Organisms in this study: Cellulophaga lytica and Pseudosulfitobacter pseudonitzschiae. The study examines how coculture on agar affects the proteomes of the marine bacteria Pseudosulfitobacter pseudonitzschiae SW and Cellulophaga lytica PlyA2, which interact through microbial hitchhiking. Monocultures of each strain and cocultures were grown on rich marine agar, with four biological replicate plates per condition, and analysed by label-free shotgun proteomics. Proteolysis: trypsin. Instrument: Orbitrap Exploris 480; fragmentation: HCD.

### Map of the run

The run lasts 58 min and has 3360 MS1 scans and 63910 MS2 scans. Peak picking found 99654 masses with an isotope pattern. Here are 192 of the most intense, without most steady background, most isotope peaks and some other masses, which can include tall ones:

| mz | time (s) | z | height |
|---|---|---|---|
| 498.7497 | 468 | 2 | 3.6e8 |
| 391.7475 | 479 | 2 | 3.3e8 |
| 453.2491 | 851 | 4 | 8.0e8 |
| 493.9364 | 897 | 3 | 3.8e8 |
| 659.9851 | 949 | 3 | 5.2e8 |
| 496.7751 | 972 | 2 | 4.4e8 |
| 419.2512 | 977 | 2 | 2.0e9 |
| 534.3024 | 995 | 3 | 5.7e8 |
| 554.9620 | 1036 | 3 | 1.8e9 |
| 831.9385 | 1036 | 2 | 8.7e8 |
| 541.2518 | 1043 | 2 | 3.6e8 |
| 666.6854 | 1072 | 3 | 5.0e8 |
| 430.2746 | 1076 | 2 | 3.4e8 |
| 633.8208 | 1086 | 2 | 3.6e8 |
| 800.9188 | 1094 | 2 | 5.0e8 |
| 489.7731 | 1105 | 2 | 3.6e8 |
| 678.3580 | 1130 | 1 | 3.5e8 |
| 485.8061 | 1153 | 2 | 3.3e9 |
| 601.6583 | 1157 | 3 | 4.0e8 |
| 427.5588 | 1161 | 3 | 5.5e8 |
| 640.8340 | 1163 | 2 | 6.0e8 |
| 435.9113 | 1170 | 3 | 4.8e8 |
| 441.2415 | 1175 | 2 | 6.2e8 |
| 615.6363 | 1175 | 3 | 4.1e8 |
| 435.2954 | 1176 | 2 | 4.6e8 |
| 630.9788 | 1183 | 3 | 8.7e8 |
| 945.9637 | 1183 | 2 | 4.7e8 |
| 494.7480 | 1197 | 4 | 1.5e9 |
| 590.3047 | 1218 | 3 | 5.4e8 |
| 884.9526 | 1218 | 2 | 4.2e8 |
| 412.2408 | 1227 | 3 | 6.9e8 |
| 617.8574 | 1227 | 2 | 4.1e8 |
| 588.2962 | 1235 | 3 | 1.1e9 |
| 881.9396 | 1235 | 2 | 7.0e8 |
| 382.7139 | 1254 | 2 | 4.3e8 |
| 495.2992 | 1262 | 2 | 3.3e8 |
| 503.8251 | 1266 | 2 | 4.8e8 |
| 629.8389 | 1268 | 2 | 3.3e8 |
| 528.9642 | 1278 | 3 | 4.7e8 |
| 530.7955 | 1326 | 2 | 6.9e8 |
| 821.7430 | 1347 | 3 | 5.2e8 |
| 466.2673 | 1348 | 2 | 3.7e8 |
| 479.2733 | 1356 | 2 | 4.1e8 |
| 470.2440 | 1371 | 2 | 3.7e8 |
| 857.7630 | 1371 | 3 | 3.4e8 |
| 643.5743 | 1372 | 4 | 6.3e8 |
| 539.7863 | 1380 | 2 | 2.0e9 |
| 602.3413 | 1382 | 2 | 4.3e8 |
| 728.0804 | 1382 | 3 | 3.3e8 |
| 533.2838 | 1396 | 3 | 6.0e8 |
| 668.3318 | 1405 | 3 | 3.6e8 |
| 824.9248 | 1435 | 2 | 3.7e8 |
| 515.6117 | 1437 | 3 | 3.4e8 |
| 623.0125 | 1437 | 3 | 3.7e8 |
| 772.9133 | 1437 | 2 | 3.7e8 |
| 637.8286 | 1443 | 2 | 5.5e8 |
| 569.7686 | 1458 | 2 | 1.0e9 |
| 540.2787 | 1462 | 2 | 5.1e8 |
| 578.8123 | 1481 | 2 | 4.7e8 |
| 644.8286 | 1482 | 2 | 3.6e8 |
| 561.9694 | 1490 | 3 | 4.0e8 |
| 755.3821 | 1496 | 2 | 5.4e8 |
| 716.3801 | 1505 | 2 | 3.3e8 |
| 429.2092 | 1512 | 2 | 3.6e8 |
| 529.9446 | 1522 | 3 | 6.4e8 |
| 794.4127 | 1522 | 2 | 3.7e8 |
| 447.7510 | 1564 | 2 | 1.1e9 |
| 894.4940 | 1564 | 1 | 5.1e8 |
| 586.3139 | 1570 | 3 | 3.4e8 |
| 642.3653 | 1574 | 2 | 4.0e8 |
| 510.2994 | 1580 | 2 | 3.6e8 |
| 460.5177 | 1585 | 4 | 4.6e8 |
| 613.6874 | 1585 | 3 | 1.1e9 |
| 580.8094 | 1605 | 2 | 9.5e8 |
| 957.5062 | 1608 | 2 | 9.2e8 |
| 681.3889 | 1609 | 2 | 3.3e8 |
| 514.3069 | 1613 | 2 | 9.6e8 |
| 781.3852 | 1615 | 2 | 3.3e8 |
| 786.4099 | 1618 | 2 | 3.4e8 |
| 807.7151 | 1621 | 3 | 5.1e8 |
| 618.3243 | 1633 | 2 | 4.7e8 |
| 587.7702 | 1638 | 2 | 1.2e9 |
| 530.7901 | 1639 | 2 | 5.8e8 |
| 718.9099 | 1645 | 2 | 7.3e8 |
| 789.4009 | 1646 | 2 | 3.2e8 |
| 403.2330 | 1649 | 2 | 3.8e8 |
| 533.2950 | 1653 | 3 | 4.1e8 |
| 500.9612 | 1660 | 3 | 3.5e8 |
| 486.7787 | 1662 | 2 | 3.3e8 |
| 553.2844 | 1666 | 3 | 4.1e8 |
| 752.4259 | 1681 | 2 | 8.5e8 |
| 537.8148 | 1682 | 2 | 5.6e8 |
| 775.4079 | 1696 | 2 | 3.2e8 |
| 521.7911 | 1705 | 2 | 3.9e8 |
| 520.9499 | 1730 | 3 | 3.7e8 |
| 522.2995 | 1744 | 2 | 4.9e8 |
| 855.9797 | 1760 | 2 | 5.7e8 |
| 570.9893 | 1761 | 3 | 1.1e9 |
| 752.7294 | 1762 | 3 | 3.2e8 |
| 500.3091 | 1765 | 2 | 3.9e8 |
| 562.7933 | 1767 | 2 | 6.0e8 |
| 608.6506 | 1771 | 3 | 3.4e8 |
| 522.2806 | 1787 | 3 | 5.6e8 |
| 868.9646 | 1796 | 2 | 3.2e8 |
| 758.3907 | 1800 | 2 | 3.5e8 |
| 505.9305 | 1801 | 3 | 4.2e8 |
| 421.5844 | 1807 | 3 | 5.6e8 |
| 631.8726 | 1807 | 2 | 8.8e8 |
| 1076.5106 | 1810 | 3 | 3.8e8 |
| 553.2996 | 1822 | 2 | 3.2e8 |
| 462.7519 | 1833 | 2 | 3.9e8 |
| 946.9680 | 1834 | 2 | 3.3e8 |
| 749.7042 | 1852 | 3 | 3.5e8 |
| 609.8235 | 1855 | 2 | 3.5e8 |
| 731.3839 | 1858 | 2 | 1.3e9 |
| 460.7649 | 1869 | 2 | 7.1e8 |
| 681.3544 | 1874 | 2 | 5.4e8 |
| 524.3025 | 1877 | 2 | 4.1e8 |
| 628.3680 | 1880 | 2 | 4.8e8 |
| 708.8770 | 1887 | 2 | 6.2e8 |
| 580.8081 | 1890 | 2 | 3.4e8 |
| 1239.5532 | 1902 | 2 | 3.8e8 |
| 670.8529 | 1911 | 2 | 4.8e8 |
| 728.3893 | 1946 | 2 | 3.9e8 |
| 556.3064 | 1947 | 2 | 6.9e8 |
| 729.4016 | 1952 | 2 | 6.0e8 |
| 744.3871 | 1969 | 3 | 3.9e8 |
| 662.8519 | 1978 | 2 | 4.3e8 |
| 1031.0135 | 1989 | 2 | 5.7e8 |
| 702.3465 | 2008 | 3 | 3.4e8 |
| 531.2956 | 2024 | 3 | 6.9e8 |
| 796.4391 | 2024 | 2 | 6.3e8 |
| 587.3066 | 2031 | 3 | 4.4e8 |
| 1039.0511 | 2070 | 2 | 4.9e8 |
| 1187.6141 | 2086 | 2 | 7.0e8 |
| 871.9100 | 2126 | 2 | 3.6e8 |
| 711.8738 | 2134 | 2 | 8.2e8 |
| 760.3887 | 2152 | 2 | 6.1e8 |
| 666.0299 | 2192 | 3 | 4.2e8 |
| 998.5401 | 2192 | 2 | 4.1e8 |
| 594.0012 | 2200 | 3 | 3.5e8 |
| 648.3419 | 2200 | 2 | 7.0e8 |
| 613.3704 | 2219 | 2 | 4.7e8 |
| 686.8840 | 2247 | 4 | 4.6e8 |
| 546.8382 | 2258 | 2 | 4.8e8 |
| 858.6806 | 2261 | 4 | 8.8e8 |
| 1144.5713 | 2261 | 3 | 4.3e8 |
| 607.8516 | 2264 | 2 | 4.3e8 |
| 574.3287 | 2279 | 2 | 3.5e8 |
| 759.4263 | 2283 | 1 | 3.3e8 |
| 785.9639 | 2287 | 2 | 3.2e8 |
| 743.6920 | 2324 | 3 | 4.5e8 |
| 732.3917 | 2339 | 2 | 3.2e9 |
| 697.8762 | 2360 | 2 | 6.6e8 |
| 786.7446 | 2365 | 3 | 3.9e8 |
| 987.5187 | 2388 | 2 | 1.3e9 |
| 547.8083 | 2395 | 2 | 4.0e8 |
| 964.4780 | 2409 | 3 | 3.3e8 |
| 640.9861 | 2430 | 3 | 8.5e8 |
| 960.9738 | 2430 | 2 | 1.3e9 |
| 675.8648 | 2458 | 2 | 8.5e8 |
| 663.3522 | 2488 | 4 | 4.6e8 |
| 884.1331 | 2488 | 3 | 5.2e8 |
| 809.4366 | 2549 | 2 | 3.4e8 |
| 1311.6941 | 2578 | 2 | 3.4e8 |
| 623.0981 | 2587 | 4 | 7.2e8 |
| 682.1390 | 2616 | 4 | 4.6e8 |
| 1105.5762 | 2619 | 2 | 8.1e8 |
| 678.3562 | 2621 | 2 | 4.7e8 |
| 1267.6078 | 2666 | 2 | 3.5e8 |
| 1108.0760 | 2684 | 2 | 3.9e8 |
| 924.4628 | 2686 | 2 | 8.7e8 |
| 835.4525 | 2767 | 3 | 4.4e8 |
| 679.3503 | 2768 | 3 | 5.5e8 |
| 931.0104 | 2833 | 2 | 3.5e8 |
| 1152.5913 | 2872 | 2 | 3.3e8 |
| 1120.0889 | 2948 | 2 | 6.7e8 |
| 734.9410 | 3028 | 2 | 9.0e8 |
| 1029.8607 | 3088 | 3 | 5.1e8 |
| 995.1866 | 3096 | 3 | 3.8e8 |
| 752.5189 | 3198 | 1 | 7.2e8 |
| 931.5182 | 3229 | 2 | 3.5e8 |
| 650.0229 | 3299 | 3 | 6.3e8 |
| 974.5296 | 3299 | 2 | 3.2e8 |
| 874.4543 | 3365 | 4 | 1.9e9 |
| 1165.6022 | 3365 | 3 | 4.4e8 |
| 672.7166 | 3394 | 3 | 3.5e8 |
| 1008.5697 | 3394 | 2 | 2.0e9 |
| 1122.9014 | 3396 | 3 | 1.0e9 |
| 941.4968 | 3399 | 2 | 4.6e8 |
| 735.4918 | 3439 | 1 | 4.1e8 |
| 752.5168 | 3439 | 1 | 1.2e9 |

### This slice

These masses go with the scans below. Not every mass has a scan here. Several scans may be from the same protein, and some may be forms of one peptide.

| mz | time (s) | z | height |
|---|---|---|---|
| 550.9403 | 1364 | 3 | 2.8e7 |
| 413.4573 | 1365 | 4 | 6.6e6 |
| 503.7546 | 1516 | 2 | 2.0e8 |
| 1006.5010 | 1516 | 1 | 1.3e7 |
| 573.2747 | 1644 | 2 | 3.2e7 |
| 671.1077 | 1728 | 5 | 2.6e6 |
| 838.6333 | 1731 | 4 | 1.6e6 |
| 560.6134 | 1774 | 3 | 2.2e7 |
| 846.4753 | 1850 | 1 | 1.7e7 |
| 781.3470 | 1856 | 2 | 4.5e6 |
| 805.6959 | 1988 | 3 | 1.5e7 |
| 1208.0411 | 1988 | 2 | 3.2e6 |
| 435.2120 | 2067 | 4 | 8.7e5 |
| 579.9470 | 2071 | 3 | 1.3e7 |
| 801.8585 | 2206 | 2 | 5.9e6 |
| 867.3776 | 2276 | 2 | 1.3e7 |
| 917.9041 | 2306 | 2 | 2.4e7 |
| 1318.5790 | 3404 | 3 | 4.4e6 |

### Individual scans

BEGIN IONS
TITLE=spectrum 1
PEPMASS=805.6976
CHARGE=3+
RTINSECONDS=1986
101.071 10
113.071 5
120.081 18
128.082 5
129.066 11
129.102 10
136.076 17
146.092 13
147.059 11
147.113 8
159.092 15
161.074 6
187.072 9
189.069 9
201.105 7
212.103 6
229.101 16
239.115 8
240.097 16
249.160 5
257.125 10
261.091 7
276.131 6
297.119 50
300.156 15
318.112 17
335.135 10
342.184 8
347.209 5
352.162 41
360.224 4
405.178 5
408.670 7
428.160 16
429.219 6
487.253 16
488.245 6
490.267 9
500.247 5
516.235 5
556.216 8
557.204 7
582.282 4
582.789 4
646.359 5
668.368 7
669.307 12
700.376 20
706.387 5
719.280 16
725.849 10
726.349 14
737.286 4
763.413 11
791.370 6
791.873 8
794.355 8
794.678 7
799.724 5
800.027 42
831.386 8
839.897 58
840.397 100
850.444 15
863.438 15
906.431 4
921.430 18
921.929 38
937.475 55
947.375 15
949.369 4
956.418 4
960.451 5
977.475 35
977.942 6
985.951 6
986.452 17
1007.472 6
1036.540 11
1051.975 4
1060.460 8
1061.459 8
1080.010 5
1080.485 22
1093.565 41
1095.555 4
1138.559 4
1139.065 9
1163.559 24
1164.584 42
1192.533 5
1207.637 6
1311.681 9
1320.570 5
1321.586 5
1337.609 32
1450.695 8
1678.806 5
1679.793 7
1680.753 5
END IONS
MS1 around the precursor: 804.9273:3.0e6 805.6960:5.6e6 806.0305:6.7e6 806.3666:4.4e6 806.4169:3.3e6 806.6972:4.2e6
Peak labels:
- y1, 147.113
- y4, 487.253
- y6, 700.376
- y7, 863.438
- y8, 977.475
- y9, 1163.559
- y9++, 582.282
- y10, 1337.609
- y10++, 669.307
- y11, 1450.695
- y11++, 725.849
- y12++, 791.370
- y13++, 839.897
- y14++, 921.430
- y15++, 985.951
- b2, 257.125
- b6, 737.286
- y1-H2O, 129.102
- y8-NH3, 960.451
- y10-NH3, 1320.570
- y13-NH3++, 831.386
- b2-H2O, 239.115
- b2-NH3, 240.097
- b3-NH3, 297.119
- b4-NH3, 428.160
- b5-H2O, 556.216
- b5-NH3, 557.204
- b6-H2O, 719.280
- b8-H2O, 947.375
- b9-H2O, 1060.460
- a1, 101.071
- precursor-NH3+++, 800.027
- GM-CO internal, 161.074
- GM internal, 189.069
- PM-CO internal, 201.105
- PN internal, 212.103
- PM internal, 229.101
- ME internal, 261.091
- GME internal, 318.112
- NYG internal, 335.135
- PMI internal, 342.184
- PMIC[+71.0371] internal, 516.235
- imm(Y), 136.076
- imm(W), 159.092
- y9++ isotope, 582.789
- y11++ isotope, 726.349
- y12++ isotope, 791.873
- y13++ isotope, 840.397
- y14++ isotope, 921.929
- b9-H2O isotope, 1061.459
Candidate: QQGMEYPMIC[+71.0371]WNYGRPNEK
Conf.: good, 90%
Could also be: none
From: Putative aminopeptidase (Celly_0601, F0RAP3)
Apparently also in the isolation window: EGIFAGVSSGGAAFAAAK (2+), giving b2 187.072, b3 300.156, y4 360.224, y8 706.387, y9 763.413, y10 850.444, y11 937.475, y12 1036.540, y13 1093.565

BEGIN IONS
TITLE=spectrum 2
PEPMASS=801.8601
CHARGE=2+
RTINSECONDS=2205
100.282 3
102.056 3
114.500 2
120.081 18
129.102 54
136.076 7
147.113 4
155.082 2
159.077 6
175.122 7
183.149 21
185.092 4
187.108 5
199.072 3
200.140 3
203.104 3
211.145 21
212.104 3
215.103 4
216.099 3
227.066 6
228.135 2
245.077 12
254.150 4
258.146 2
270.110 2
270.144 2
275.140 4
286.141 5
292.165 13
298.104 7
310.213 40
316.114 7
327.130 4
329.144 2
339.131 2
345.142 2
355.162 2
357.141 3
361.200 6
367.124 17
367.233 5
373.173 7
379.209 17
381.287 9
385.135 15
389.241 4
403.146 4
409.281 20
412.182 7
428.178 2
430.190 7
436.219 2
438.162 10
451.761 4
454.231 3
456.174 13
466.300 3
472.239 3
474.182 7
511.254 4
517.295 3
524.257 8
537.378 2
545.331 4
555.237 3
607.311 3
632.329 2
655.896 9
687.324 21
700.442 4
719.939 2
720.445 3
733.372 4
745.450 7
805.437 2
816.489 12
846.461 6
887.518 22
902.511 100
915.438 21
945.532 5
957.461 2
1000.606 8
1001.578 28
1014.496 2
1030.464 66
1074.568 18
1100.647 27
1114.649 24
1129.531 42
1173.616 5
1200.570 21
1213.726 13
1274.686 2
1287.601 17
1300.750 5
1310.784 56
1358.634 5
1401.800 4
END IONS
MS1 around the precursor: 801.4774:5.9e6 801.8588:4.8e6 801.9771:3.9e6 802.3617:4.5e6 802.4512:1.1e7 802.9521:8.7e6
Peak labels:
- y1, 175.122
- y2, 361.200
- y3, 524.257
- y4, 687.324
- y6, 915.438
- y7, 1030.464
- y8, 1129.531
- y9, 1200.570
- y10, 1287.601
- y11, 1358.634
- b2, 245.077
- b3, 316.114
- b4, 403.146
- b5, 474.182
- b2-H2O, 227.066
- b3-H2O, 298.104
- b4-H2O, 385.135
- b5-H2O, 456.174
- b6-H2O, 555.237
- a1, 102.056
- SAV internal, 258.146
- AVD internal, 286.141
- DASA internal, 345.142
- SAVD internal, 373.173
- imm(Y), 136.076
Candidate: EDASAVDLDYYWR
Conf.: firm, 99%
Could also be: none
From: Putative aminopeptidase (Celly_0601, F0RAP3)

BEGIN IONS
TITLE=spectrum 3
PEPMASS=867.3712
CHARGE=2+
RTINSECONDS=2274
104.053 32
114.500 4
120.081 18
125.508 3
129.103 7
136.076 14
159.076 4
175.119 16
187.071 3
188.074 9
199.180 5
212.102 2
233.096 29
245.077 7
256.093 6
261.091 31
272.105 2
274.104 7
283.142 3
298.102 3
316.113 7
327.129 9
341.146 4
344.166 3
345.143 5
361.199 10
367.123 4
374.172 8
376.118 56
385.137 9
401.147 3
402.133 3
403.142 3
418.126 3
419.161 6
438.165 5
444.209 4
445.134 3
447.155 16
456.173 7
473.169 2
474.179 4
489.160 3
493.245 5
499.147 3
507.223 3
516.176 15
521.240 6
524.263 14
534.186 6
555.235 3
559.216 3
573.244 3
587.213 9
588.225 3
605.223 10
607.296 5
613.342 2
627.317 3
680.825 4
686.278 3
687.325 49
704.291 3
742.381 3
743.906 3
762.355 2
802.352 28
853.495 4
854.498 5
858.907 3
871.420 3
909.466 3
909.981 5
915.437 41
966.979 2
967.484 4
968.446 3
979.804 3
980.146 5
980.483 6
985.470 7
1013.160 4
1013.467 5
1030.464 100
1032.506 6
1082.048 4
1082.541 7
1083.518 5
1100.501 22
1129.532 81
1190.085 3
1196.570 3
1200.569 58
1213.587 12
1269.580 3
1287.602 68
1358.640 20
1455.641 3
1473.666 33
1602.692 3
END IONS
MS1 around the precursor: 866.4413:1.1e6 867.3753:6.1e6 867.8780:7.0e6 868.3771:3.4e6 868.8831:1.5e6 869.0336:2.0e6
Compared with scan 2, this peptide measures about 131.02 Da heavier. Shared peaks include that scan's y3, y4, y6, y7, y8, y9, y10 and y11.
Peak labels:
- y1, 175.119
- y2, 361.199
- y3, 524.263
- y4, 687.325
- y5, 802.352
- y6, 915.437
- y7, 1030.464
- y8, 1129.532
- y9, 1200.569
- y10, 1287.602
- y11, 1358.640
- y12, 1473.666
- b2, 261.091
- b3, 376.118
- b4, 447.155
- b5, 534.186
- b6, 605.223
- b7, 704.291
- y7-NH3++, 507.223
- y10-H2O, 1269.580
- b5-H2O, 516.176
- b6-H2O, 587.213
- b7-H2O, 686.278
- a2, 233.096
- a4, 419.161
- AS internal, 159.076
- DA internal, 187.071
- ED internal, 245.077
- DAS-H2O internal, 256.093
- DAS internal, 274.104
- EDA-H2O internal, 298.102
- EDA internal, 316.113
- DASA internal, 345.143
- imm(M), 104.053
- imm(Y), 136.076
Candidate: MEDASAVDLDYYWR
Conf.: good, 90%
Could also be: none
From: Putative aminopeptidase (Celly_0601, F0RAP3)

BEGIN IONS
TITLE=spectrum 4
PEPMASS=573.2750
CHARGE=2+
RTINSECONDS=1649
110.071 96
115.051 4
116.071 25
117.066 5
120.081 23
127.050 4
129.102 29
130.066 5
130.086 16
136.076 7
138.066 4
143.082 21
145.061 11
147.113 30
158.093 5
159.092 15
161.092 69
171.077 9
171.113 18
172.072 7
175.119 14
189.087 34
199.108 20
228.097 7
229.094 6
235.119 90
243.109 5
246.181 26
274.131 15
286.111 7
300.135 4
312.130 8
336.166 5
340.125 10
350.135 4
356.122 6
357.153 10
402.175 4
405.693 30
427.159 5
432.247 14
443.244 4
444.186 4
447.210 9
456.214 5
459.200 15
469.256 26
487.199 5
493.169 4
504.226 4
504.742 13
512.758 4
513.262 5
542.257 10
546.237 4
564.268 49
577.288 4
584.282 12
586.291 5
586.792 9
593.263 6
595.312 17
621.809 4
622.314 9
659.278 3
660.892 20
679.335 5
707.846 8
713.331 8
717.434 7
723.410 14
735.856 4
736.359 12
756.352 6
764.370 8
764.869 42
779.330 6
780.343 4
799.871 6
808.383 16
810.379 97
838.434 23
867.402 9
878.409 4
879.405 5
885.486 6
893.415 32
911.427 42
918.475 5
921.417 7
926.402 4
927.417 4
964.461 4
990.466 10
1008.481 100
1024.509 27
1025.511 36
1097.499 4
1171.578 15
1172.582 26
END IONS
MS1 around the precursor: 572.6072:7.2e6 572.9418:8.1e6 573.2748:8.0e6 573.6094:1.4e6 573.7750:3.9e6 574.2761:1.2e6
Peak labels:
- y1, 175.119
- y3, 469.256
- y4, 584.282
- y5, 713.331
- y6, 810.379
- y6++, 405.693
- y7, 911.427
- y7++, 456.214
- y8, 1008.481
- y8++, 504.742
- b2, 235.119
- b3, 336.166
- y1-NH3, 158.093
- y7-H2O, 893.415
- y7-H2O++, 447.210
- y8-H2O, 990.466
- b6-H2O, 659.278
- precursor-H2O++, 564.268
- PT-CO internal, 171.113
- PT internal, 199.108
- imm(H), 110.071
- imm(F), 120.081
Candidate: HPTPEDFFR
Conf.: firm, 99%
Could also be: none
From: Putative aminopeptidase (Celly_0601, F0RAP3)

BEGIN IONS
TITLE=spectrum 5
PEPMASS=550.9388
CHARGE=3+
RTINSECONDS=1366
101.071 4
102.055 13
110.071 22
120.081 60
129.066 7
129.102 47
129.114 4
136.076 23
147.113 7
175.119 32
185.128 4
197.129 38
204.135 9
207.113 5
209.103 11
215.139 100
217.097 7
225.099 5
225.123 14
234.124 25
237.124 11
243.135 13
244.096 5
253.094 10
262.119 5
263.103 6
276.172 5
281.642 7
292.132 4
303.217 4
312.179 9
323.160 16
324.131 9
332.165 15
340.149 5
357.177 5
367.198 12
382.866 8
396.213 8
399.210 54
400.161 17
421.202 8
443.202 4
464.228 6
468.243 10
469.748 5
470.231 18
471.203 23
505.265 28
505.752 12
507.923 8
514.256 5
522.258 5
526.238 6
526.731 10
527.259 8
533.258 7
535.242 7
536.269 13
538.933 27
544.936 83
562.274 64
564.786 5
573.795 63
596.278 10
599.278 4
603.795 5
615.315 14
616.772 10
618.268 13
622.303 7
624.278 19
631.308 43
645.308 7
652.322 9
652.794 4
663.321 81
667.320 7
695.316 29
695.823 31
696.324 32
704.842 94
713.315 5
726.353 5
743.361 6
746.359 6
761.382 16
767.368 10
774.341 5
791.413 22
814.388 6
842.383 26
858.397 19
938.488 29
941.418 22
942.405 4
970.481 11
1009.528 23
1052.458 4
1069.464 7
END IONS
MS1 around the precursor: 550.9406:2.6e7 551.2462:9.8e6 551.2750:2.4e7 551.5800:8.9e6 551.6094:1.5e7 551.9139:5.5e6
Peak labels:
- y1, 175.119
- y2, 312.179
- y3, 399.210
- y4, 562.274
- y4++, 281.642
- y5, 663.321
- y5++, 332.165
- y6, 791.413
- y6++, 396.213
- y7, 938.488
- y7++, 469.748
- y8, 1009.528
- y8++, 505.265
- y9++, 573.795
- y10++, 631.308
- y11++, 704.842
- y11+++, 470.231
- y12++, 761.382
- y12+++, 507.923
- b2, 243.135
- y5-H2O, 645.308
- y5-H2O++, 323.160
- y9-H2O++, 564.786
- y10-H2O++, 622.303
- y11-NH3++, 696.324
- b2-H2O, 225.123
- b5-H2O, 624.278
- b6-H2O, 695.316
- b7-H2O, 842.383
- b8-H2O, 970.481
- b9-H2O++, 536.269
- a1, 102.055
- a2, 215.139
- precursor-H2O+++, 544.936
- HA internal, 209.103
- SH internal, 225.099
- DH internal, 253.094
- FD internal, 263.103
- FK internal, 276.172
- DHA internal, 324.131
- FDH internal, 400.161
- FDHA internal, 471.203
- imm(H), 110.071
- imm(F), 120.081
- imm(R), 129.114
- imm(Y), 136.076
Candidate: ELFDHAFKTYSHR
Conf.: firm, 99%
Could also be: none
From: Putative aminopeptidase (Celly_0601, F0RAP3)

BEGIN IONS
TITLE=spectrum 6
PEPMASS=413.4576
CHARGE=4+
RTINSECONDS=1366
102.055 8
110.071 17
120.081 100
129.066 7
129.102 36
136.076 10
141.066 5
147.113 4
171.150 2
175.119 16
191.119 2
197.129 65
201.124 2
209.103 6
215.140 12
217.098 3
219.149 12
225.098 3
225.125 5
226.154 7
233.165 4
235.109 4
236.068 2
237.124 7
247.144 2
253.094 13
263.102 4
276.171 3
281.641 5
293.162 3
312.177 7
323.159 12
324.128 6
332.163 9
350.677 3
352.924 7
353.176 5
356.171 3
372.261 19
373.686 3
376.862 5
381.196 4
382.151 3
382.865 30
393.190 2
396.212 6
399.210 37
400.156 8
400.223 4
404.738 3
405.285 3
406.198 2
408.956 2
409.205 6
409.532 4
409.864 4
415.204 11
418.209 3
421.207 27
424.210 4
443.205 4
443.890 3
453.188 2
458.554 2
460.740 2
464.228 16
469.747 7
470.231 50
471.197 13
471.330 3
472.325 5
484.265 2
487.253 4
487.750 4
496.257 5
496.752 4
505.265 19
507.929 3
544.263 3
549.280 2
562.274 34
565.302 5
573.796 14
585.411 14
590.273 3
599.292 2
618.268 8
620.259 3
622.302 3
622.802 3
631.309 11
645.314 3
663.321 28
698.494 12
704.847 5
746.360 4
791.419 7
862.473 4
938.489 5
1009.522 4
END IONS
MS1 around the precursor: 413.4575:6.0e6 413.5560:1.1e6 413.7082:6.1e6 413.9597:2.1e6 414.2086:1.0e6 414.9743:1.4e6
Same neutral mass as scan 5, at another charge and at about the same time. Shared peaks include scan 5's y7++, y8, y8++, y9++, y10++, y11++, y11+++ and y12+++.
Peak labels:
- y1, 175.119
- y2, 312.177
- y3, 399.210
- y4, 562.274
- y4++, 281.641
- y5, 663.321
- y5++, 332.163
- y6, 791.419
- y6++, 396.212
- y7, 938.489
- y7++, 469.747
- y8, 1009.522
- y8++, 505.265
- y9++, 573.796
- y9+++, 382.865
- y10++, 631.309
- y10+++, 421.207
- y11++, 704.847
- y11+++, 470.231
- y11++++, 352.924
- y12+++, 507.929
- b10+++, 418.209
- y3-H2O, 381.196
- y4-H2O, 544.263
- y5-H2O, 645.314
- y5-H2O++, 323.159
- y7-H2O++, 460.740
- y8-H2O++, 496.257
- y8-NH3++, 496.752
- y10-H2O++, 622.302
- y10-NH3++, 622.802
- b2-H2O, 225.125
- a1, 102.055
- a2, 215.140
- precursor-H2O++++, 408.956
- precursor-NH3++++, 409.205
- HA internal, 209.103
- SH internal, 225.098
- FD-CO internal, 235.109
- DH internal, 253.094
- FD internal, 263.102
- FK internal, 276.171
- DHA internal, 324.128
- HAF internal, 356.171
- FDHA internal, 471.197
- HAFK internal, 484.265
- imm(H), 110.071
- imm(F), 120.081
- imm(Y), 136.076
- y11++++ isotope, 353.176
Candidate: ELFDHAFKTYSHR
Conf.: firm, 99%
Could also be: none
From: Putative aminopeptidase (Celly_0601, F0RAP3)

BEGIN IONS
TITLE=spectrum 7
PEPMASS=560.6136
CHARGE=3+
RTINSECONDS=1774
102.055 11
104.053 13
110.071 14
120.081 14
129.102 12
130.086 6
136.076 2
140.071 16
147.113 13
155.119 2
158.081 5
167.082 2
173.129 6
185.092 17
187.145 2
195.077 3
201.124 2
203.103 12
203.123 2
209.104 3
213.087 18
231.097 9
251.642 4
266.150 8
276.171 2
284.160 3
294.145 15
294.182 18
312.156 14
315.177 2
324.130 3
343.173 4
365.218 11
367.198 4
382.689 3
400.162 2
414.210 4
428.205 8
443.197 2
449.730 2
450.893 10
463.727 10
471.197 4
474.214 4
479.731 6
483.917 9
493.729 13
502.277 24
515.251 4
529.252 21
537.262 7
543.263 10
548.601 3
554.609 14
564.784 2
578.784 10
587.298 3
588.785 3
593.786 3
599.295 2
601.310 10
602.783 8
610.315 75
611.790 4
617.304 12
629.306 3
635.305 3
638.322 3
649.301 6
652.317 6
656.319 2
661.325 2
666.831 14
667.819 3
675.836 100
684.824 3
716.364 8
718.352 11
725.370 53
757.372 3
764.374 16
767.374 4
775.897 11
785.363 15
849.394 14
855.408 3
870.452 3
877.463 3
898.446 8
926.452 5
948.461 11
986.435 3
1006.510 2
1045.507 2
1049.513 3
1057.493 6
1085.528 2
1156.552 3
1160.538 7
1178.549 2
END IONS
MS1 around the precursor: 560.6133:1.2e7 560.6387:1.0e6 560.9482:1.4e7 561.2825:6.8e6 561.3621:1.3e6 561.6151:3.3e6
Peak labels:
- y1, 147.113
- y2, 294.182
- y3, 365.218
- y4, 502.277
- y4++, 251.642
- y5, 617.304
- y6, 764.374
- y6++, 382.689
- y7, 877.463
- y8, 1006.510
- y10++, 610.315
- y11++, 675.836
- y11+++, 450.893
- y12++, 725.370
- y12+++, 483.917
- y13++, 775.897
- b2, 231.097
- b10, 1178.549
- y1-H2O, 129.102
- y1-NH3, 130.086
- y2-H2O, 276.171
- y5-H2O, 599.295
- y10-H2O++, 601.310
- y11-H2O++, 666.831
- y12-H2O++, 716.364
- b2-H2O, 213.087
- b3-H2O, 312.156
- b4-H2O, 443.197
- b6-H2O, 656.319
- b7-H2O, 785.363
- b8-H2O, 898.446
- b8-H2O++, 449.730
- b9-H2O, 1045.507
- b10-H2O, 1160.538
- b11-H2O++, 649.301
- b12-H2O++, 684.824
- a1, 102.055
- a2, 203.103
- precursor-H2O+++, 554.609
- TV-CO internal, 173.129
- TV internal, 201.124
- HA internal, 209.104
- DHA internal, 324.130
- GRE internal, 343.173
- FDH internal, 400.162
- FDHA internal, 471.197
- MGRE internal, 474.214
- imm(M), 104.053
- imm(H), 110.071
- imm(F), 120.081
Candidate: ETVMGRELFDHAFK
Conf.: firm, 99%
Could also be: none
From: Putative aminopeptidase (Celly_0601, F0RAP3)

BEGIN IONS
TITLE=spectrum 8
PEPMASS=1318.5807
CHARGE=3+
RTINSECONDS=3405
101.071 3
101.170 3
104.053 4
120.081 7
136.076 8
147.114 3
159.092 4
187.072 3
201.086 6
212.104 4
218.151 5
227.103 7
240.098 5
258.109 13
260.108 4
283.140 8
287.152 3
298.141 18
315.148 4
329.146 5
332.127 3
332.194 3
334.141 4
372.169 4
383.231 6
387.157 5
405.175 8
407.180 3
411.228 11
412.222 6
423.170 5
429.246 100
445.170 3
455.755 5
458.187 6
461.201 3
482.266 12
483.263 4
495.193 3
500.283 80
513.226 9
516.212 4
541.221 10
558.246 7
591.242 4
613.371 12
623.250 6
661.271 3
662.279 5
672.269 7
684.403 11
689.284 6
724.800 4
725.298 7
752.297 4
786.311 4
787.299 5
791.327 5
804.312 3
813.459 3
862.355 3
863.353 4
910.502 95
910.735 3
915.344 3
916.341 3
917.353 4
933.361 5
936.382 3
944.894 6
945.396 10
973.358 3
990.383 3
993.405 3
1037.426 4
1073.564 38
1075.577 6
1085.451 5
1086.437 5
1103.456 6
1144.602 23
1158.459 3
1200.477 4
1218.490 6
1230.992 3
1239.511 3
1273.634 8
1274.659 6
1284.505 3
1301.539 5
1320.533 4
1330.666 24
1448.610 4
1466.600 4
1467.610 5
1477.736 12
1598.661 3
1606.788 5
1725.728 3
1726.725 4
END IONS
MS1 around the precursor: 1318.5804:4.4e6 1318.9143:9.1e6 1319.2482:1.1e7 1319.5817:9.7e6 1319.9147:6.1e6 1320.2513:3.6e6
Peak labels:
- y1, 147.114
- y2, 218.151
- y3, 332.194
- y4, 429.246
- y5, 500.283
- y6, 613.371
- y7, 684.403
- y8, 813.459
- y9, 910.502
- y9++, 455.755
- y10, 1073.564
- y11, 1144.602
- y12, 1273.634
- y13, 1330.666
- y14, 1477.736
- y15, 1606.788
- b2, 315.148
- b3, 372.169
- b4, 558.246
- b5, 689.284
- b6, 804.312
- b7, 933.361
- b8, 990.383
- b9, 1103.456
- b10, 1218.490
- b12, 1466.600
- b14, 1725.728
- y4-NH3, 412.222
- y5-NH3, 483.263
- b4-NH3, 541.221
- b5-NH3, 672.269
- b6-H2O, 786.311
- b6-NH3, 787.299
- b7-H2O, 915.344
- b7-NH3, 916.341
- b8-NH3, 973.358
- b9-H2O, 1085.451
- b9-NH3, 1086.437
- b10-H2O, 1200.477
- b11-H2O, 1301.539
- b12-H2O, 1448.610
- a1, 101.071
- a2, 287.152
- EG internal, 187.072
- AE internal, 201.086
- PN internal, 212.104
- PE internal, 227.103
- EQ-H2O internal, 240.098
- EQ internal, 258.109
- MQ internal, 260.108
- APN internal, 283.140
- PEA internal, 298.141
- AEQ internal, 329.146
- MAE internal, 332.127
- EFG internal, 334.141
- QEF internal, 405.175
- PEAI internal, 411.228
- MQY internal, 423.170
- AEQE internal, 458.187
- EAYP internal, 461.201
- PEAIA internal, 482.266
- DTFM internal, 495.193
- imm(M), 104.053
- imm(F), 120.081
- imm(Y), 136.076
- imm(W), 159.092
- b12 isotope, 1467.610
- b14 isotope, 1726.725
Candidate: QWGWMDEGLDTFMQYMAEQEFGEAYPEAIAPNAK
Conf.: firm, 99%
Could also be: none
From: Putative aminopeptidase (Celly_0601, F0RAP3)

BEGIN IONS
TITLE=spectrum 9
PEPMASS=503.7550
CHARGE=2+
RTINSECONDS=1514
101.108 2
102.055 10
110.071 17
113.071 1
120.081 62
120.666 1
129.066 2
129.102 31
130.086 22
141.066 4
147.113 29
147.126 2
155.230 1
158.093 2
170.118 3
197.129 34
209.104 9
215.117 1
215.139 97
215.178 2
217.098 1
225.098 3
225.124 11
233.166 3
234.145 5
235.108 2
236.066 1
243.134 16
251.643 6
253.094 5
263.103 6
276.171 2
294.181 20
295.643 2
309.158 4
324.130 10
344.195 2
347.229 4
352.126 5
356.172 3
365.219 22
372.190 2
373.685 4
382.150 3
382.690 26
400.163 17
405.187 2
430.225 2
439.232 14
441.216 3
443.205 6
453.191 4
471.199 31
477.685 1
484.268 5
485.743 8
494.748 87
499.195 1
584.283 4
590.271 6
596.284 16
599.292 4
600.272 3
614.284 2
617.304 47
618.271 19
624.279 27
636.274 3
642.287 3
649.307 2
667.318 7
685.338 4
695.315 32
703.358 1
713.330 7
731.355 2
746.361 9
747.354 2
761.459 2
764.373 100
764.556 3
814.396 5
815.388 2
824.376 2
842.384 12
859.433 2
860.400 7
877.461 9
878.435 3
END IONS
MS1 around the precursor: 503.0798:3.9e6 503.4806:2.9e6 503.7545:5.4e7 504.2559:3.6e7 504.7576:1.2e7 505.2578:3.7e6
Against scan 5, the neutral mass is about 644.30 Da lighter. Recurring here: scan 5's b2. Shifted by that mass, divided by the ion's charge: that scan's y6 to 147.113 (y1 here), y7 to 294.181 (y2 here), y8 to 365.219 (y3 here), y9++ to 251.643 (y4++ here), y10++ to 309.158 (y5++ here).
Peak labels:
- y1, 147.113
- y2, 294.181
- y3, 365.219
- y4++, 251.643
- y5, 617.304
- y5++, 309.158
- y6, 764.373
- y6++, 382.690
- y7, 877.461
- y7++, 439.232
- b2, 243.134
- b5, 642.287
- b6, 713.330
- b7, 860.400
- y1-H2O, 129.102
- y1-NH3, 130.086
- y2-H2O, 276.171
- y4-H2O, 484.268
- y5-H2O, 599.292
- y5-NH3, 600.272
- y6-H2O, 746.361
- y6-NH3, 747.354
- y6-H2O++, 373.685
- y7-H2O++, 430.225
- b2-H2O, 225.124
- b3-H2O, 372.190
- b5-H2O, 624.279
- b6-H2O, 695.315
- b7-H2O, 842.384
- a1, 102.055
- a2, 215.139
- precursor-H2O++, 494.748
- HA internal, 209.104
- DH-CO internal, 225.098
- FD-CO internal, 235.108
- DH internal, 253.094
- FD internal, 263.103
- DHA internal, 324.130
- HAF internal, 356.172
- FDH internal, 400.163
- FDHA internal, 471.199
- imm(K), 101.108
- imm(H), 110.071
- imm(F), 120.081
Candidate: ELFDHAFK
Conf.: firm, 99%
Could also be: none
From: Putative aminopeptidase (Celly_0601, F0RAP3)

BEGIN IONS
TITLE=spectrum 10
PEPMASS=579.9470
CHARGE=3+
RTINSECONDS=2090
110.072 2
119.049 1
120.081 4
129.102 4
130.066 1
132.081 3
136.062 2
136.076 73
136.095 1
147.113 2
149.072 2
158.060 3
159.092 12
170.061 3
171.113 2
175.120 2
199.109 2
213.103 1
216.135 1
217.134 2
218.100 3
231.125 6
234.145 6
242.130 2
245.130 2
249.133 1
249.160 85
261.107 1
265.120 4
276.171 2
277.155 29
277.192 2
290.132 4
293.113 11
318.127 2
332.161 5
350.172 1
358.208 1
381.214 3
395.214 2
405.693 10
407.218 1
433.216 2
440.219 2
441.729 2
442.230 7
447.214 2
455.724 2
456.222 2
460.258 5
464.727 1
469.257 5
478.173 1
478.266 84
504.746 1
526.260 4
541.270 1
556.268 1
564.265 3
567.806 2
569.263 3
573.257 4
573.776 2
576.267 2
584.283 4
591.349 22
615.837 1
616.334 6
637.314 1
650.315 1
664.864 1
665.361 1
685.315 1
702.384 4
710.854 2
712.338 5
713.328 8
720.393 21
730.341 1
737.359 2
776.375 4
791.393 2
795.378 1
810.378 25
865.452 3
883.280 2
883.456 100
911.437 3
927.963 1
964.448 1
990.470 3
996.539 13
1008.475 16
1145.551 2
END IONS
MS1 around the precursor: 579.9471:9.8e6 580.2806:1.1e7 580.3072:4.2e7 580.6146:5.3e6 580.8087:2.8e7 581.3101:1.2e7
Against scan 4, this peptide measures about 592.28 Da heavier. The peaks in common include that scan's y4, y5, y6, y6++, y7, y7++, y8 and y8++.
Peak labels:
- y1, 175.120
- y3, 469.257
- y4, 584.283
- y5, 713.328
- y6, 810.378
- y6++, 405.693
- y7, 911.437
- y7++, 456.222
- y8, 1008.475
- y8++, 504.746
- y9, 1145.551
- y10++, 637.314
- y11++, 710.854
- y12++, 776.375
- b2, 318.127
- b5, 730.341
- b7++, 464.727
- y7-H2O++, 447.214
- y8-H2O, 990.470
- y9-H2O++, 564.265
- b4-NH3, 576.267
- b5-H2O, 712.338
- b7-H2O++, 455.724
- b9-NH3++, 569.263
- a2, 290.132
- imm(H), 110.072
- imm(F), 120.081
- imm(W), 159.092
Candidate: WMFKHPTPEDFFR
Conf.: firm, 99%
Could also be: none
From: Putative aminopeptidase (Celly_0601, F0RAP3)
Apparently also in the isolation window: YLYEIPFSK (2+), giving y1 147.113, y2 234.145, b2 277.155, y3 381.214, b3 440.219, y4 478.266, y5 591.349, y6 720.393, y7 883.456, y8 996.539

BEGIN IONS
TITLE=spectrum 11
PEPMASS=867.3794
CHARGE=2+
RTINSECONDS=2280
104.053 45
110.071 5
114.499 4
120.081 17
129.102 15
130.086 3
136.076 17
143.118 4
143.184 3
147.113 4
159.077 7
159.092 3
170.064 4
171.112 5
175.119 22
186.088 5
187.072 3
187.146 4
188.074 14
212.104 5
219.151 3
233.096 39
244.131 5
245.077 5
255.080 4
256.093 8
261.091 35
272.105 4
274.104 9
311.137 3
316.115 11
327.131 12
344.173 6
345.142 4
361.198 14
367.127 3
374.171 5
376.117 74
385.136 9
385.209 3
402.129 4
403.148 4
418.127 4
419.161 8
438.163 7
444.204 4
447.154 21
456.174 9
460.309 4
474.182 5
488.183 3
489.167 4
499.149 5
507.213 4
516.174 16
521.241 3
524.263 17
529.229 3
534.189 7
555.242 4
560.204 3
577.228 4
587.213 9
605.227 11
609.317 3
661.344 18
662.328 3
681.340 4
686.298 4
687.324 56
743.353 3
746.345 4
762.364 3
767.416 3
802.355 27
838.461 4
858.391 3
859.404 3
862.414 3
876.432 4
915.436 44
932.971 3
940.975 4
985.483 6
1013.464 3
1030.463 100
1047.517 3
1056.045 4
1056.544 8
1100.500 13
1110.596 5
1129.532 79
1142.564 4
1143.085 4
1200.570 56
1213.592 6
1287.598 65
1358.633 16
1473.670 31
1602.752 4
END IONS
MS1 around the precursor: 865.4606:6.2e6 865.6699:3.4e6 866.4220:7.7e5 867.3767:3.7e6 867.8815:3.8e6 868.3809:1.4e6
The same precursor as scan 3 and at about the same time. The peaks in common include scan 3's y5, y6, y7, y8, y9, y10, y11 and y12.
Peak labels:
- y1, 175.119
- y2, 361.198
- y3, 524.263
- y4, 687.324
- y5, 802.355
- y6, 915.436
- y7, 1030.463
- y8, 1129.532
- y9, 1200.570
- y10, 1287.598
- y11, 1358.633
- y12, 1473.670
- b2, 261.091
- b3, 376.117
- b4, 447.154
- b5, 534.189
- b6, 605.227
- y2-NH3, 344.173
- b5-H2O, 516.174
- b6-H2O, 587.213
- a2, 233.096
- a4, 419.161
- a6, 577.228
- AV-CO internal, 143.118
- AS internal, 159.077
- AV internal, 171.112
- DA internal, 187.072
- ED internal, 245.077
- DAS-H2O internal, 256.093
- DAS internal, 274.104
- EDA internal, 316.115
- YY internal, 327.131
- DASA internal, 345.142
- EDAS internal, 403.148
- LDYY internal, 555.242
- imm(M), 104.053
- imm(Y), 136.076
- imm(W), 159.092
Candidate: MEDASAVDLDYYWR
Conf.: firm, 99%
Could also be: none
From: Putative aminopeptidase (Celly_0601, F0RAP3)

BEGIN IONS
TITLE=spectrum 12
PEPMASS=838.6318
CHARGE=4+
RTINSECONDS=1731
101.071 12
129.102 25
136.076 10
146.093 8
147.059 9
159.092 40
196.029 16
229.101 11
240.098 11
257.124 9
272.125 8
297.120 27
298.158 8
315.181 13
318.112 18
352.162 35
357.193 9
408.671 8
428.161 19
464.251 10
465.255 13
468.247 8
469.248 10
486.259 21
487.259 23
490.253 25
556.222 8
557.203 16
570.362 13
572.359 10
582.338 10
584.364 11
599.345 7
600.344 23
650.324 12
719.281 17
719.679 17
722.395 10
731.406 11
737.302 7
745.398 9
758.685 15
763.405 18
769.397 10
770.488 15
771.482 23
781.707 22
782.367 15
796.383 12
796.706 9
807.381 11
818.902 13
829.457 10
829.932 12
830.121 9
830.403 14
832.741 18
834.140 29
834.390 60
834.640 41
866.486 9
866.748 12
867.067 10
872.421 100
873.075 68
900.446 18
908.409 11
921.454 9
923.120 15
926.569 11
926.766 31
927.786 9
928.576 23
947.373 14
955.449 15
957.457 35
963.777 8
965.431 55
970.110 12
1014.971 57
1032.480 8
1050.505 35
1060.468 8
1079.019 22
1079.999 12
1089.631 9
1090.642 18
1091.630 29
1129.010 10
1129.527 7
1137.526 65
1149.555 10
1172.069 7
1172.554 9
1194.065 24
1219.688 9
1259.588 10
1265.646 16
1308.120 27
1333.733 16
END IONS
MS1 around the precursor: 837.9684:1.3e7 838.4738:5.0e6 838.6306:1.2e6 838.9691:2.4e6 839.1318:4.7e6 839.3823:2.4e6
Relative to scan 1, the neutral mass is about 936.43 Da heavier. Shared peaks include that scan's b2 and b6. Shifted by that mass, divided by the ion's charge: that scan's y9++ to 1050.505 (y17++ here), y10++ to 1137.526 (y18++ here), y11++ to 1194.065 (y19++ here), y12++ to 1259.588 (y20++ here), y13++ to 1308.120 (y21++ here).
Peak labels:
- y6, 769.397
- y8, 955.449
- y14++, 818.902
- y15++, 900.446
- y16++, 957.457
- y17++, 1050.505
- y18++, 1137.526
- y18+++, 758.685
- y19++, 1194.065
- y19+++, 796.383
- y20++, 1259.588
- y21++, 1308.120
- y21+++, 872.421
- y22+++, 926.766
- y25+++, 1032.480
- b2, 257.124
- b6, 737.302
- y1-H2O, 129.102
- y18-NH3++, 1129.010
- b2-NH3, 240.098
- b3-NH3, 297.120
- b4-NH3, 428.161
- b5-H2O, 556.222
- b5-NH3, 557.203
- b6-H2O, 719.281
- b8-H2O, 947.373
- b9-H2O, 1060.468
- a1, 101.071
- precursor-H2O++++, 834.140
- GME internal, 318.112
- imm(Y), 136.076
- imm(W), 159.092
- precursor-H2O++++ isotope, 834.390
- precursor-H2O++++ 2nd isotope, 834.640
Candidate: QQGMEYPMIC[+71.0371]WNYGRPNEKGEYSDRTK
Conf.: good, 90%
Could also be: none
From: Putative aminopeptidase (Celly_0601, F0RAP3)

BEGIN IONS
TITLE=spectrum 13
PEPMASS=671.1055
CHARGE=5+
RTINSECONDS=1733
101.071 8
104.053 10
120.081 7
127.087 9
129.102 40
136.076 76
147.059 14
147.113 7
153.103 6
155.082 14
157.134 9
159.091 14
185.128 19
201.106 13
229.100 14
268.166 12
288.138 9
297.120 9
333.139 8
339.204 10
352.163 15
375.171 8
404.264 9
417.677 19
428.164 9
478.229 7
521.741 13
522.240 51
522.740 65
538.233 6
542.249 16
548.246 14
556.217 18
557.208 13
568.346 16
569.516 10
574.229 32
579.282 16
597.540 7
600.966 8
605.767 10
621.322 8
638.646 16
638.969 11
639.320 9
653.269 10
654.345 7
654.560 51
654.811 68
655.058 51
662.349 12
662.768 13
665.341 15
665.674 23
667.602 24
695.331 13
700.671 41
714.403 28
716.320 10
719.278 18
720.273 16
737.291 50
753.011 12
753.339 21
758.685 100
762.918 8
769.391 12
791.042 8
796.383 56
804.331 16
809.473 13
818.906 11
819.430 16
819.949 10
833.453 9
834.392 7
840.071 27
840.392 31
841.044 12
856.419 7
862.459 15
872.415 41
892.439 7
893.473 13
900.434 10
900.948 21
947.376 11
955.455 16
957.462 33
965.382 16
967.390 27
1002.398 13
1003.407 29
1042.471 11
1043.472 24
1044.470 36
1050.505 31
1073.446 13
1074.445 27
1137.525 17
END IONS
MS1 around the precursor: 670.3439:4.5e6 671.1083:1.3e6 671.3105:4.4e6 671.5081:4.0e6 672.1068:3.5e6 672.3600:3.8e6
The same neutral mass as scan 12, at another charge and at about the same time. Shared peaks include scan 12's y14++, y15++, y16++, y17++, y18++, y18+++, y19+++ and y21+++.
Peak labels:
- y1, 147.113
- y3, 404.264
- y6, 769.391
- y8, 955.455
- y8++, 478.229
- y14++, 818.906
- y15++, 900.434
- y16++, 957.462
- y16+++, 638.646
- y17++, 1050.505
- y17+++, 700.671
- y18++, 1137.525
- y18+++, 758.685
- y19+++, 796.383
- y20+++, 840.071
- y21+++, 872.415
- b5, 574.229
- b6, 737.291
- b8, 965.382
- y1-H2O, 129.102
- y11-H2O++, 654.811
- b3-NH3, 297.120
- b4-NH3, 428.164
- b5-H2O, 556.217
- b5-NH3, 557.208
- b6-H2O, 719.278
- b6-NH3, 720.273
- b8-H2O, 947.376
- a1, 101.071
- PM-CO internal, 201.106
- PM internal, 229.100
- IC[+71.0371] internal, 288.138
- imm(M), 104.053
- imm(Y), 136.076
- imm(W), 159.091
Candidate: QQGMEYPMIC[+71.0371]WNYGRPNEKGEYSDRTK
Conf.: good, 90%
Could also be: none
From: Putative aminopeptidase (Celly_0601, F0RAP3)

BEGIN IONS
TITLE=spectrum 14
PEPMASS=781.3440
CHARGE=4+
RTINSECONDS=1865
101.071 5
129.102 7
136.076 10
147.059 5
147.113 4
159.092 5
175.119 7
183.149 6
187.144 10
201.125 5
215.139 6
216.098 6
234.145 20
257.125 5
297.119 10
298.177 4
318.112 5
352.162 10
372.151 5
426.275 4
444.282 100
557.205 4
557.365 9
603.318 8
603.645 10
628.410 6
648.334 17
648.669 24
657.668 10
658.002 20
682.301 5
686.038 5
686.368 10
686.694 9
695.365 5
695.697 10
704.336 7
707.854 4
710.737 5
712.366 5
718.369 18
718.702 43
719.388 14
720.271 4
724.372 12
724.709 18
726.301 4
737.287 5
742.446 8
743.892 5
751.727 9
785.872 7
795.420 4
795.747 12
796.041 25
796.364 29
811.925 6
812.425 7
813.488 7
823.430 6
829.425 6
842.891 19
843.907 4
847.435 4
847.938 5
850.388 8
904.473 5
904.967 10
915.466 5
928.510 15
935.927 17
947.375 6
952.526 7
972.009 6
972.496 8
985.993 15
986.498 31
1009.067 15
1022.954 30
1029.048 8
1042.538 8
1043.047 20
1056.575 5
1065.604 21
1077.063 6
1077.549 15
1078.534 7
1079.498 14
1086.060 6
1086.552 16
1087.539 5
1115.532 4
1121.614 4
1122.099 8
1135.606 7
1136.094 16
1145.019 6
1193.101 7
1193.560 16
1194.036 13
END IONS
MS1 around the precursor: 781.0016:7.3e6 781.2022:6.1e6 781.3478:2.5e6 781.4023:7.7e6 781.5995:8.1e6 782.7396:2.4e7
Relative to scan 13, this peptide measures about 229.14 Da lighter. Shared peaks include scan 13's b6. Shifted by that mass, divided by the ion's charge: that scan's y3 to 175.119 (y1 here), y8 to 726.301 (y6 here), y14++ to 704.336 (y12++ here), y15++ to 785.872 (y13++ here), y16++ to 842.891 (y14++ here).
Peak labels:
- y1, 175.119
- y6, 726.301
- y12++, 704.336
- y13++, 785.872
- y14++, 842.891
- y15++, 935.927
- y16++, 1022.954
- y16+++, 682.301
- y17++, 1079.498
- y18++, 1145.019
- y19++, 1193.560
- y19+++, 796.041
- y20+++, 850.388
- b2, 257.125
- b6, 737.287
- b3-NH3, 297.119
- b5-NH3, 557.205
- b6-NH3, 720.271
- b8-H2O, 947.375
- a1, 101.071
- GME internal, 318.112
- imm(Y), 136.076
- imm(W), 159.092
Candidate: QQGMEYPMIC[+71.0371]WNYGRPNEKGEYSDR
Conf.: good, 90%
Could also be: none
From: Putative aminopeptidase (Celly_0601, F0RAP3)
Apparently also in the isolation window: DLVVDRGAFDRIQHAGGYISVNTSGNTQDANAIPISK (5+), giving y1 147.113, y2 234.145, y4 444.282, y5 557.365, y6 628.410, y7 742.446, y8 813.488, y9 928.510, y10 1056.575

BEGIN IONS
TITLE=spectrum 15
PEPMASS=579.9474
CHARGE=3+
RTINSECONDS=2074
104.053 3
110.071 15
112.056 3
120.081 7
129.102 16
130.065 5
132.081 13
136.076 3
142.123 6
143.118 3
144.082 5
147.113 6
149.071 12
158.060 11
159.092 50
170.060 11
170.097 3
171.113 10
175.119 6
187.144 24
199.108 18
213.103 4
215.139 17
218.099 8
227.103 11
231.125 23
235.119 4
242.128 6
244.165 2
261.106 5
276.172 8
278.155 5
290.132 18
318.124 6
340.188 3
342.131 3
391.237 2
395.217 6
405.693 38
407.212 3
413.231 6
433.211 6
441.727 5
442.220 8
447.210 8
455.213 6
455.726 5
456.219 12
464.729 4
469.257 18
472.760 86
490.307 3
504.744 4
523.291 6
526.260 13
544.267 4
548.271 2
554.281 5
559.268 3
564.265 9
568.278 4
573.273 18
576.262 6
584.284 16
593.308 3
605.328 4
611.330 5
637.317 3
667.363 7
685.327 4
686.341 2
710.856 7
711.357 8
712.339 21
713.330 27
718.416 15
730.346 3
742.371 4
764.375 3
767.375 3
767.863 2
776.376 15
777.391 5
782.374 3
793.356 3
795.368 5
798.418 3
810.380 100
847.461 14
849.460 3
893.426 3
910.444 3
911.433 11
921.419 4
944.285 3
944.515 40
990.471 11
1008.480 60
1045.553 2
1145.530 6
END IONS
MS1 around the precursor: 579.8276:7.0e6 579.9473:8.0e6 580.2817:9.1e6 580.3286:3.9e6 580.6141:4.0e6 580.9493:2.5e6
The same precursor as scan 10 and at about the same time. The peaks in common include scan 10's y7, y7++, y8, y8++, y9, y10++, y11++ and y12++.
Peak labels:
- y1, 175.119
- y3, 469.257
- y4, 584.284
- y5, 713.330
- y6, 810.380
- y6++, 405.693
- y7, 911.433
- y7++, 456.219
- y8, 1008.480
- y8++, 504.744
- y9, 1145.530
- y9++, 573.273
- y10++, 637.317
- y11++, 710.856
- y12++, 776.376
- b2, 318.124
- b5, 730.346
- b7++, 464.729
- y6-NH3, 793.356
- y7-H2O++, 447.210
- y8-H2O, 990.471
- y9-H2O++, 564.265
- y12-H2O++, 767.375
- y12-NH3++, 767.863
- b4-NH3, 576.262
- b5-H2O, 712.339
- b7-H2O, 910.444
- b7-H2O++, 455.726
- a2, 290.132
- PT-CO internal, 171.113
- PT internal, 199.108
- PE internal, 227.103
- HP internal, 235.119
- FK internal, 276.172
- PED internal, 342.131
- MFK internal, 407.212
- FKH internal, 413.231
- MFKH internal, 544.267
- imm(M), 104.053
- imm(H), 110.071
- imm(F), 120.081
- imm(W), 159.092
- y11++ isotope, 711.357
Candidate: WMFKHPTPEDFFR
Conf.: firm, 99%
Could also be: none
From: Putative aminopeptidase (Celly_0601, F0RAP3)

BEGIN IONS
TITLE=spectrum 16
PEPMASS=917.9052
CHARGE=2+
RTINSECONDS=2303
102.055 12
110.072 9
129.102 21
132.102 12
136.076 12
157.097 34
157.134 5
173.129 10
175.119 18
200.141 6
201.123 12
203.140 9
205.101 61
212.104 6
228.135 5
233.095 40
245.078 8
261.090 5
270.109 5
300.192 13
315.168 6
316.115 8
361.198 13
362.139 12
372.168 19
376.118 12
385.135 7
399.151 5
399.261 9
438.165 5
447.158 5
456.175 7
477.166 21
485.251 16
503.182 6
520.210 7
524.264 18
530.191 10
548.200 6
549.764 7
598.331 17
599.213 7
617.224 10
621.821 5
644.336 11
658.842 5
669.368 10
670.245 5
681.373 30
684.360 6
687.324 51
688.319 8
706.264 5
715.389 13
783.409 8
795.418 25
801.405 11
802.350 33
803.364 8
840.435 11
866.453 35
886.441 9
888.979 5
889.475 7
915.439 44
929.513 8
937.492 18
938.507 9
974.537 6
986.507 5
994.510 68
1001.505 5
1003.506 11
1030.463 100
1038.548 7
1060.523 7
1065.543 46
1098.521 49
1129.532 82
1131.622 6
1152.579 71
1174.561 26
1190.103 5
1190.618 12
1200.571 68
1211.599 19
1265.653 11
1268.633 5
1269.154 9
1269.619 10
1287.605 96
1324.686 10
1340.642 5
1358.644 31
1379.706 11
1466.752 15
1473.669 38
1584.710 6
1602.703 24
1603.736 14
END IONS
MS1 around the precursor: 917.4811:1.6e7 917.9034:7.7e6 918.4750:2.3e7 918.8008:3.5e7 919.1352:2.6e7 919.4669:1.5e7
Relative to scan 11, the neutral mass is about 101.05 Da heavier. Recurring here: that scan's y5, y6, y7, y8, y9, y10, y11 and y12. Moved by the same mass: scan 11's b2 to 362.139 (b3 here), b3 to 477.166 (b4 here), b4 to 548.200 (b5 here), b6 to 706.264 (b7 here).
Peak labels:
- y1, 175.119
- y2, 361.198
- y3, 524.264
- y4, 687.324
- y5, 802.350
- y6, 915.439
- y7, 1030.463
- y8, 1129.532
- y9, 1200.571
- y10, 1287.605
- y11, 1358.644
- y12, 1473.669
- y13, 1602.703
- b2, 233.095
- b3, 362.139
- b4, 477.166
- b5, 548.200
- b7, 706.264
- y11-H2O, 1340.642
- y13-H2O, 1584.710
- b5-H2O, 530.191
- b6-H2O, 617.224
- a2, 205.101
- a5, 520.210
- ED internal, 245.078
- ME internal, 261.090
- EDA internal, 316.115
- MED internal, 376.118
- MEDA internal, 447.158
- imm(E), 102.055
- imm(Y), 136.076
Candidate: TMEDASAVDLDYYWR
Conf.: firm, 99%
Could also be: none
From: Putative aminopeptidase (Celly_0601, F0RAP3)
Apparently also in the isolation window: SFHLLANGYGNISNLSAGAANPYFVR (3+), giving b3 372.168, b4 485.251, b5 598.331, b6 669.368, y5 681.373, y6 795.418, b8 840.435, y7 866.453, y8 937.492, y9 994.510, b9 1003.506, b10 1060.523, y10 1065.543, y11 1152.579, b11 1174.561, y13 1379.706

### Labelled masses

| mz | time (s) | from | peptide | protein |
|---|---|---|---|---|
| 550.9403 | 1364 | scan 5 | ELFDHAFKTYSHR | Putative aminopeptidase (F0RAP3) |
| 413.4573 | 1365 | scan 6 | ELFDHAFKTYSHR | Putative aminopeptidase (F0RAP3) |
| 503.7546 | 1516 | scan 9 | ELFDHAFK | Putative aminopeptidase (F0RAP3) |
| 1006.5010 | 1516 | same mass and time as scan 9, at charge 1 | ELFDHAFK | Putative aminopeptidase (F0RAP3) |
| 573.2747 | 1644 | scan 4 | HPTPEDFFR | Putative aminopeptidase (F0RAP3) |
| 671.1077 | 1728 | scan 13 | QQGMEYPMIC[+71.0371]WNYGRPNEKGEYSDRTK | Putative aminopeptidase (F0RAP3) |
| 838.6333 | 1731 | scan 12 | QQGMEYPMIC[+71.0371]WNYGRPNEKGEYSDRTK | Putative aminopeptidase (F0RAP3) |
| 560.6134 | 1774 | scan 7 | ETVMGRELFDHAFK | Putative aminopeptidase (F0RAP3) |
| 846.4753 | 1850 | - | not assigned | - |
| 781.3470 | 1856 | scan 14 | QQGMEYPMIC[+71.0371]WNYGRPNEKGEYSDR | Putative aminopeptidase (F0RAP3) |
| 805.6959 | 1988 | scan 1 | QQGMEYPMIC[+71.0371]WNYGRPNEK | Putative aminopeptidase (F0RAP3) |
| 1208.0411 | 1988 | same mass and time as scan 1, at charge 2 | QQGMEYPMIC[+71.0371]WNYGRPNEK | Putative aminopeptidase (F0RAP3) |
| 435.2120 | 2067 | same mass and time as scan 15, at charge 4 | WMFKHPTPEDFFR | Putative aminopeptidase (F0RAP3) |
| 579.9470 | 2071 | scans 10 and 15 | WMFKHPTPEDFFR | Putative aminopeptidase (F0RAP3) |
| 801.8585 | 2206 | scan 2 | EDASAVDLDYYWR | Putative aminopeptidase (F0RAP3) |
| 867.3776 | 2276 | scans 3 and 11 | MEDASAVDLDYYWR | Putative aminopeptidase (F0RAP3) |
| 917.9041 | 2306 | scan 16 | TMEDASAVDLDYYWR | Putative aminopeptidase (F0RAP3) |
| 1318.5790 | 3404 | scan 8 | QWGWMDEGLDTFMQYMAEQEFGEAYPEAIAPNAK | Putative aminopeptidase (F0RAP3) |

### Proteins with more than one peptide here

- Scans 1, 2, 3, 4, 5, 6, 7, 8, 9, 10, 11, 12, 13, 14, 15 and 16: 12 peptides of Putative aminopeptidase (Celly_0601, F0RAP3). These scans cover residues 399-425, 451-484 and 536-582 of its 769 residues.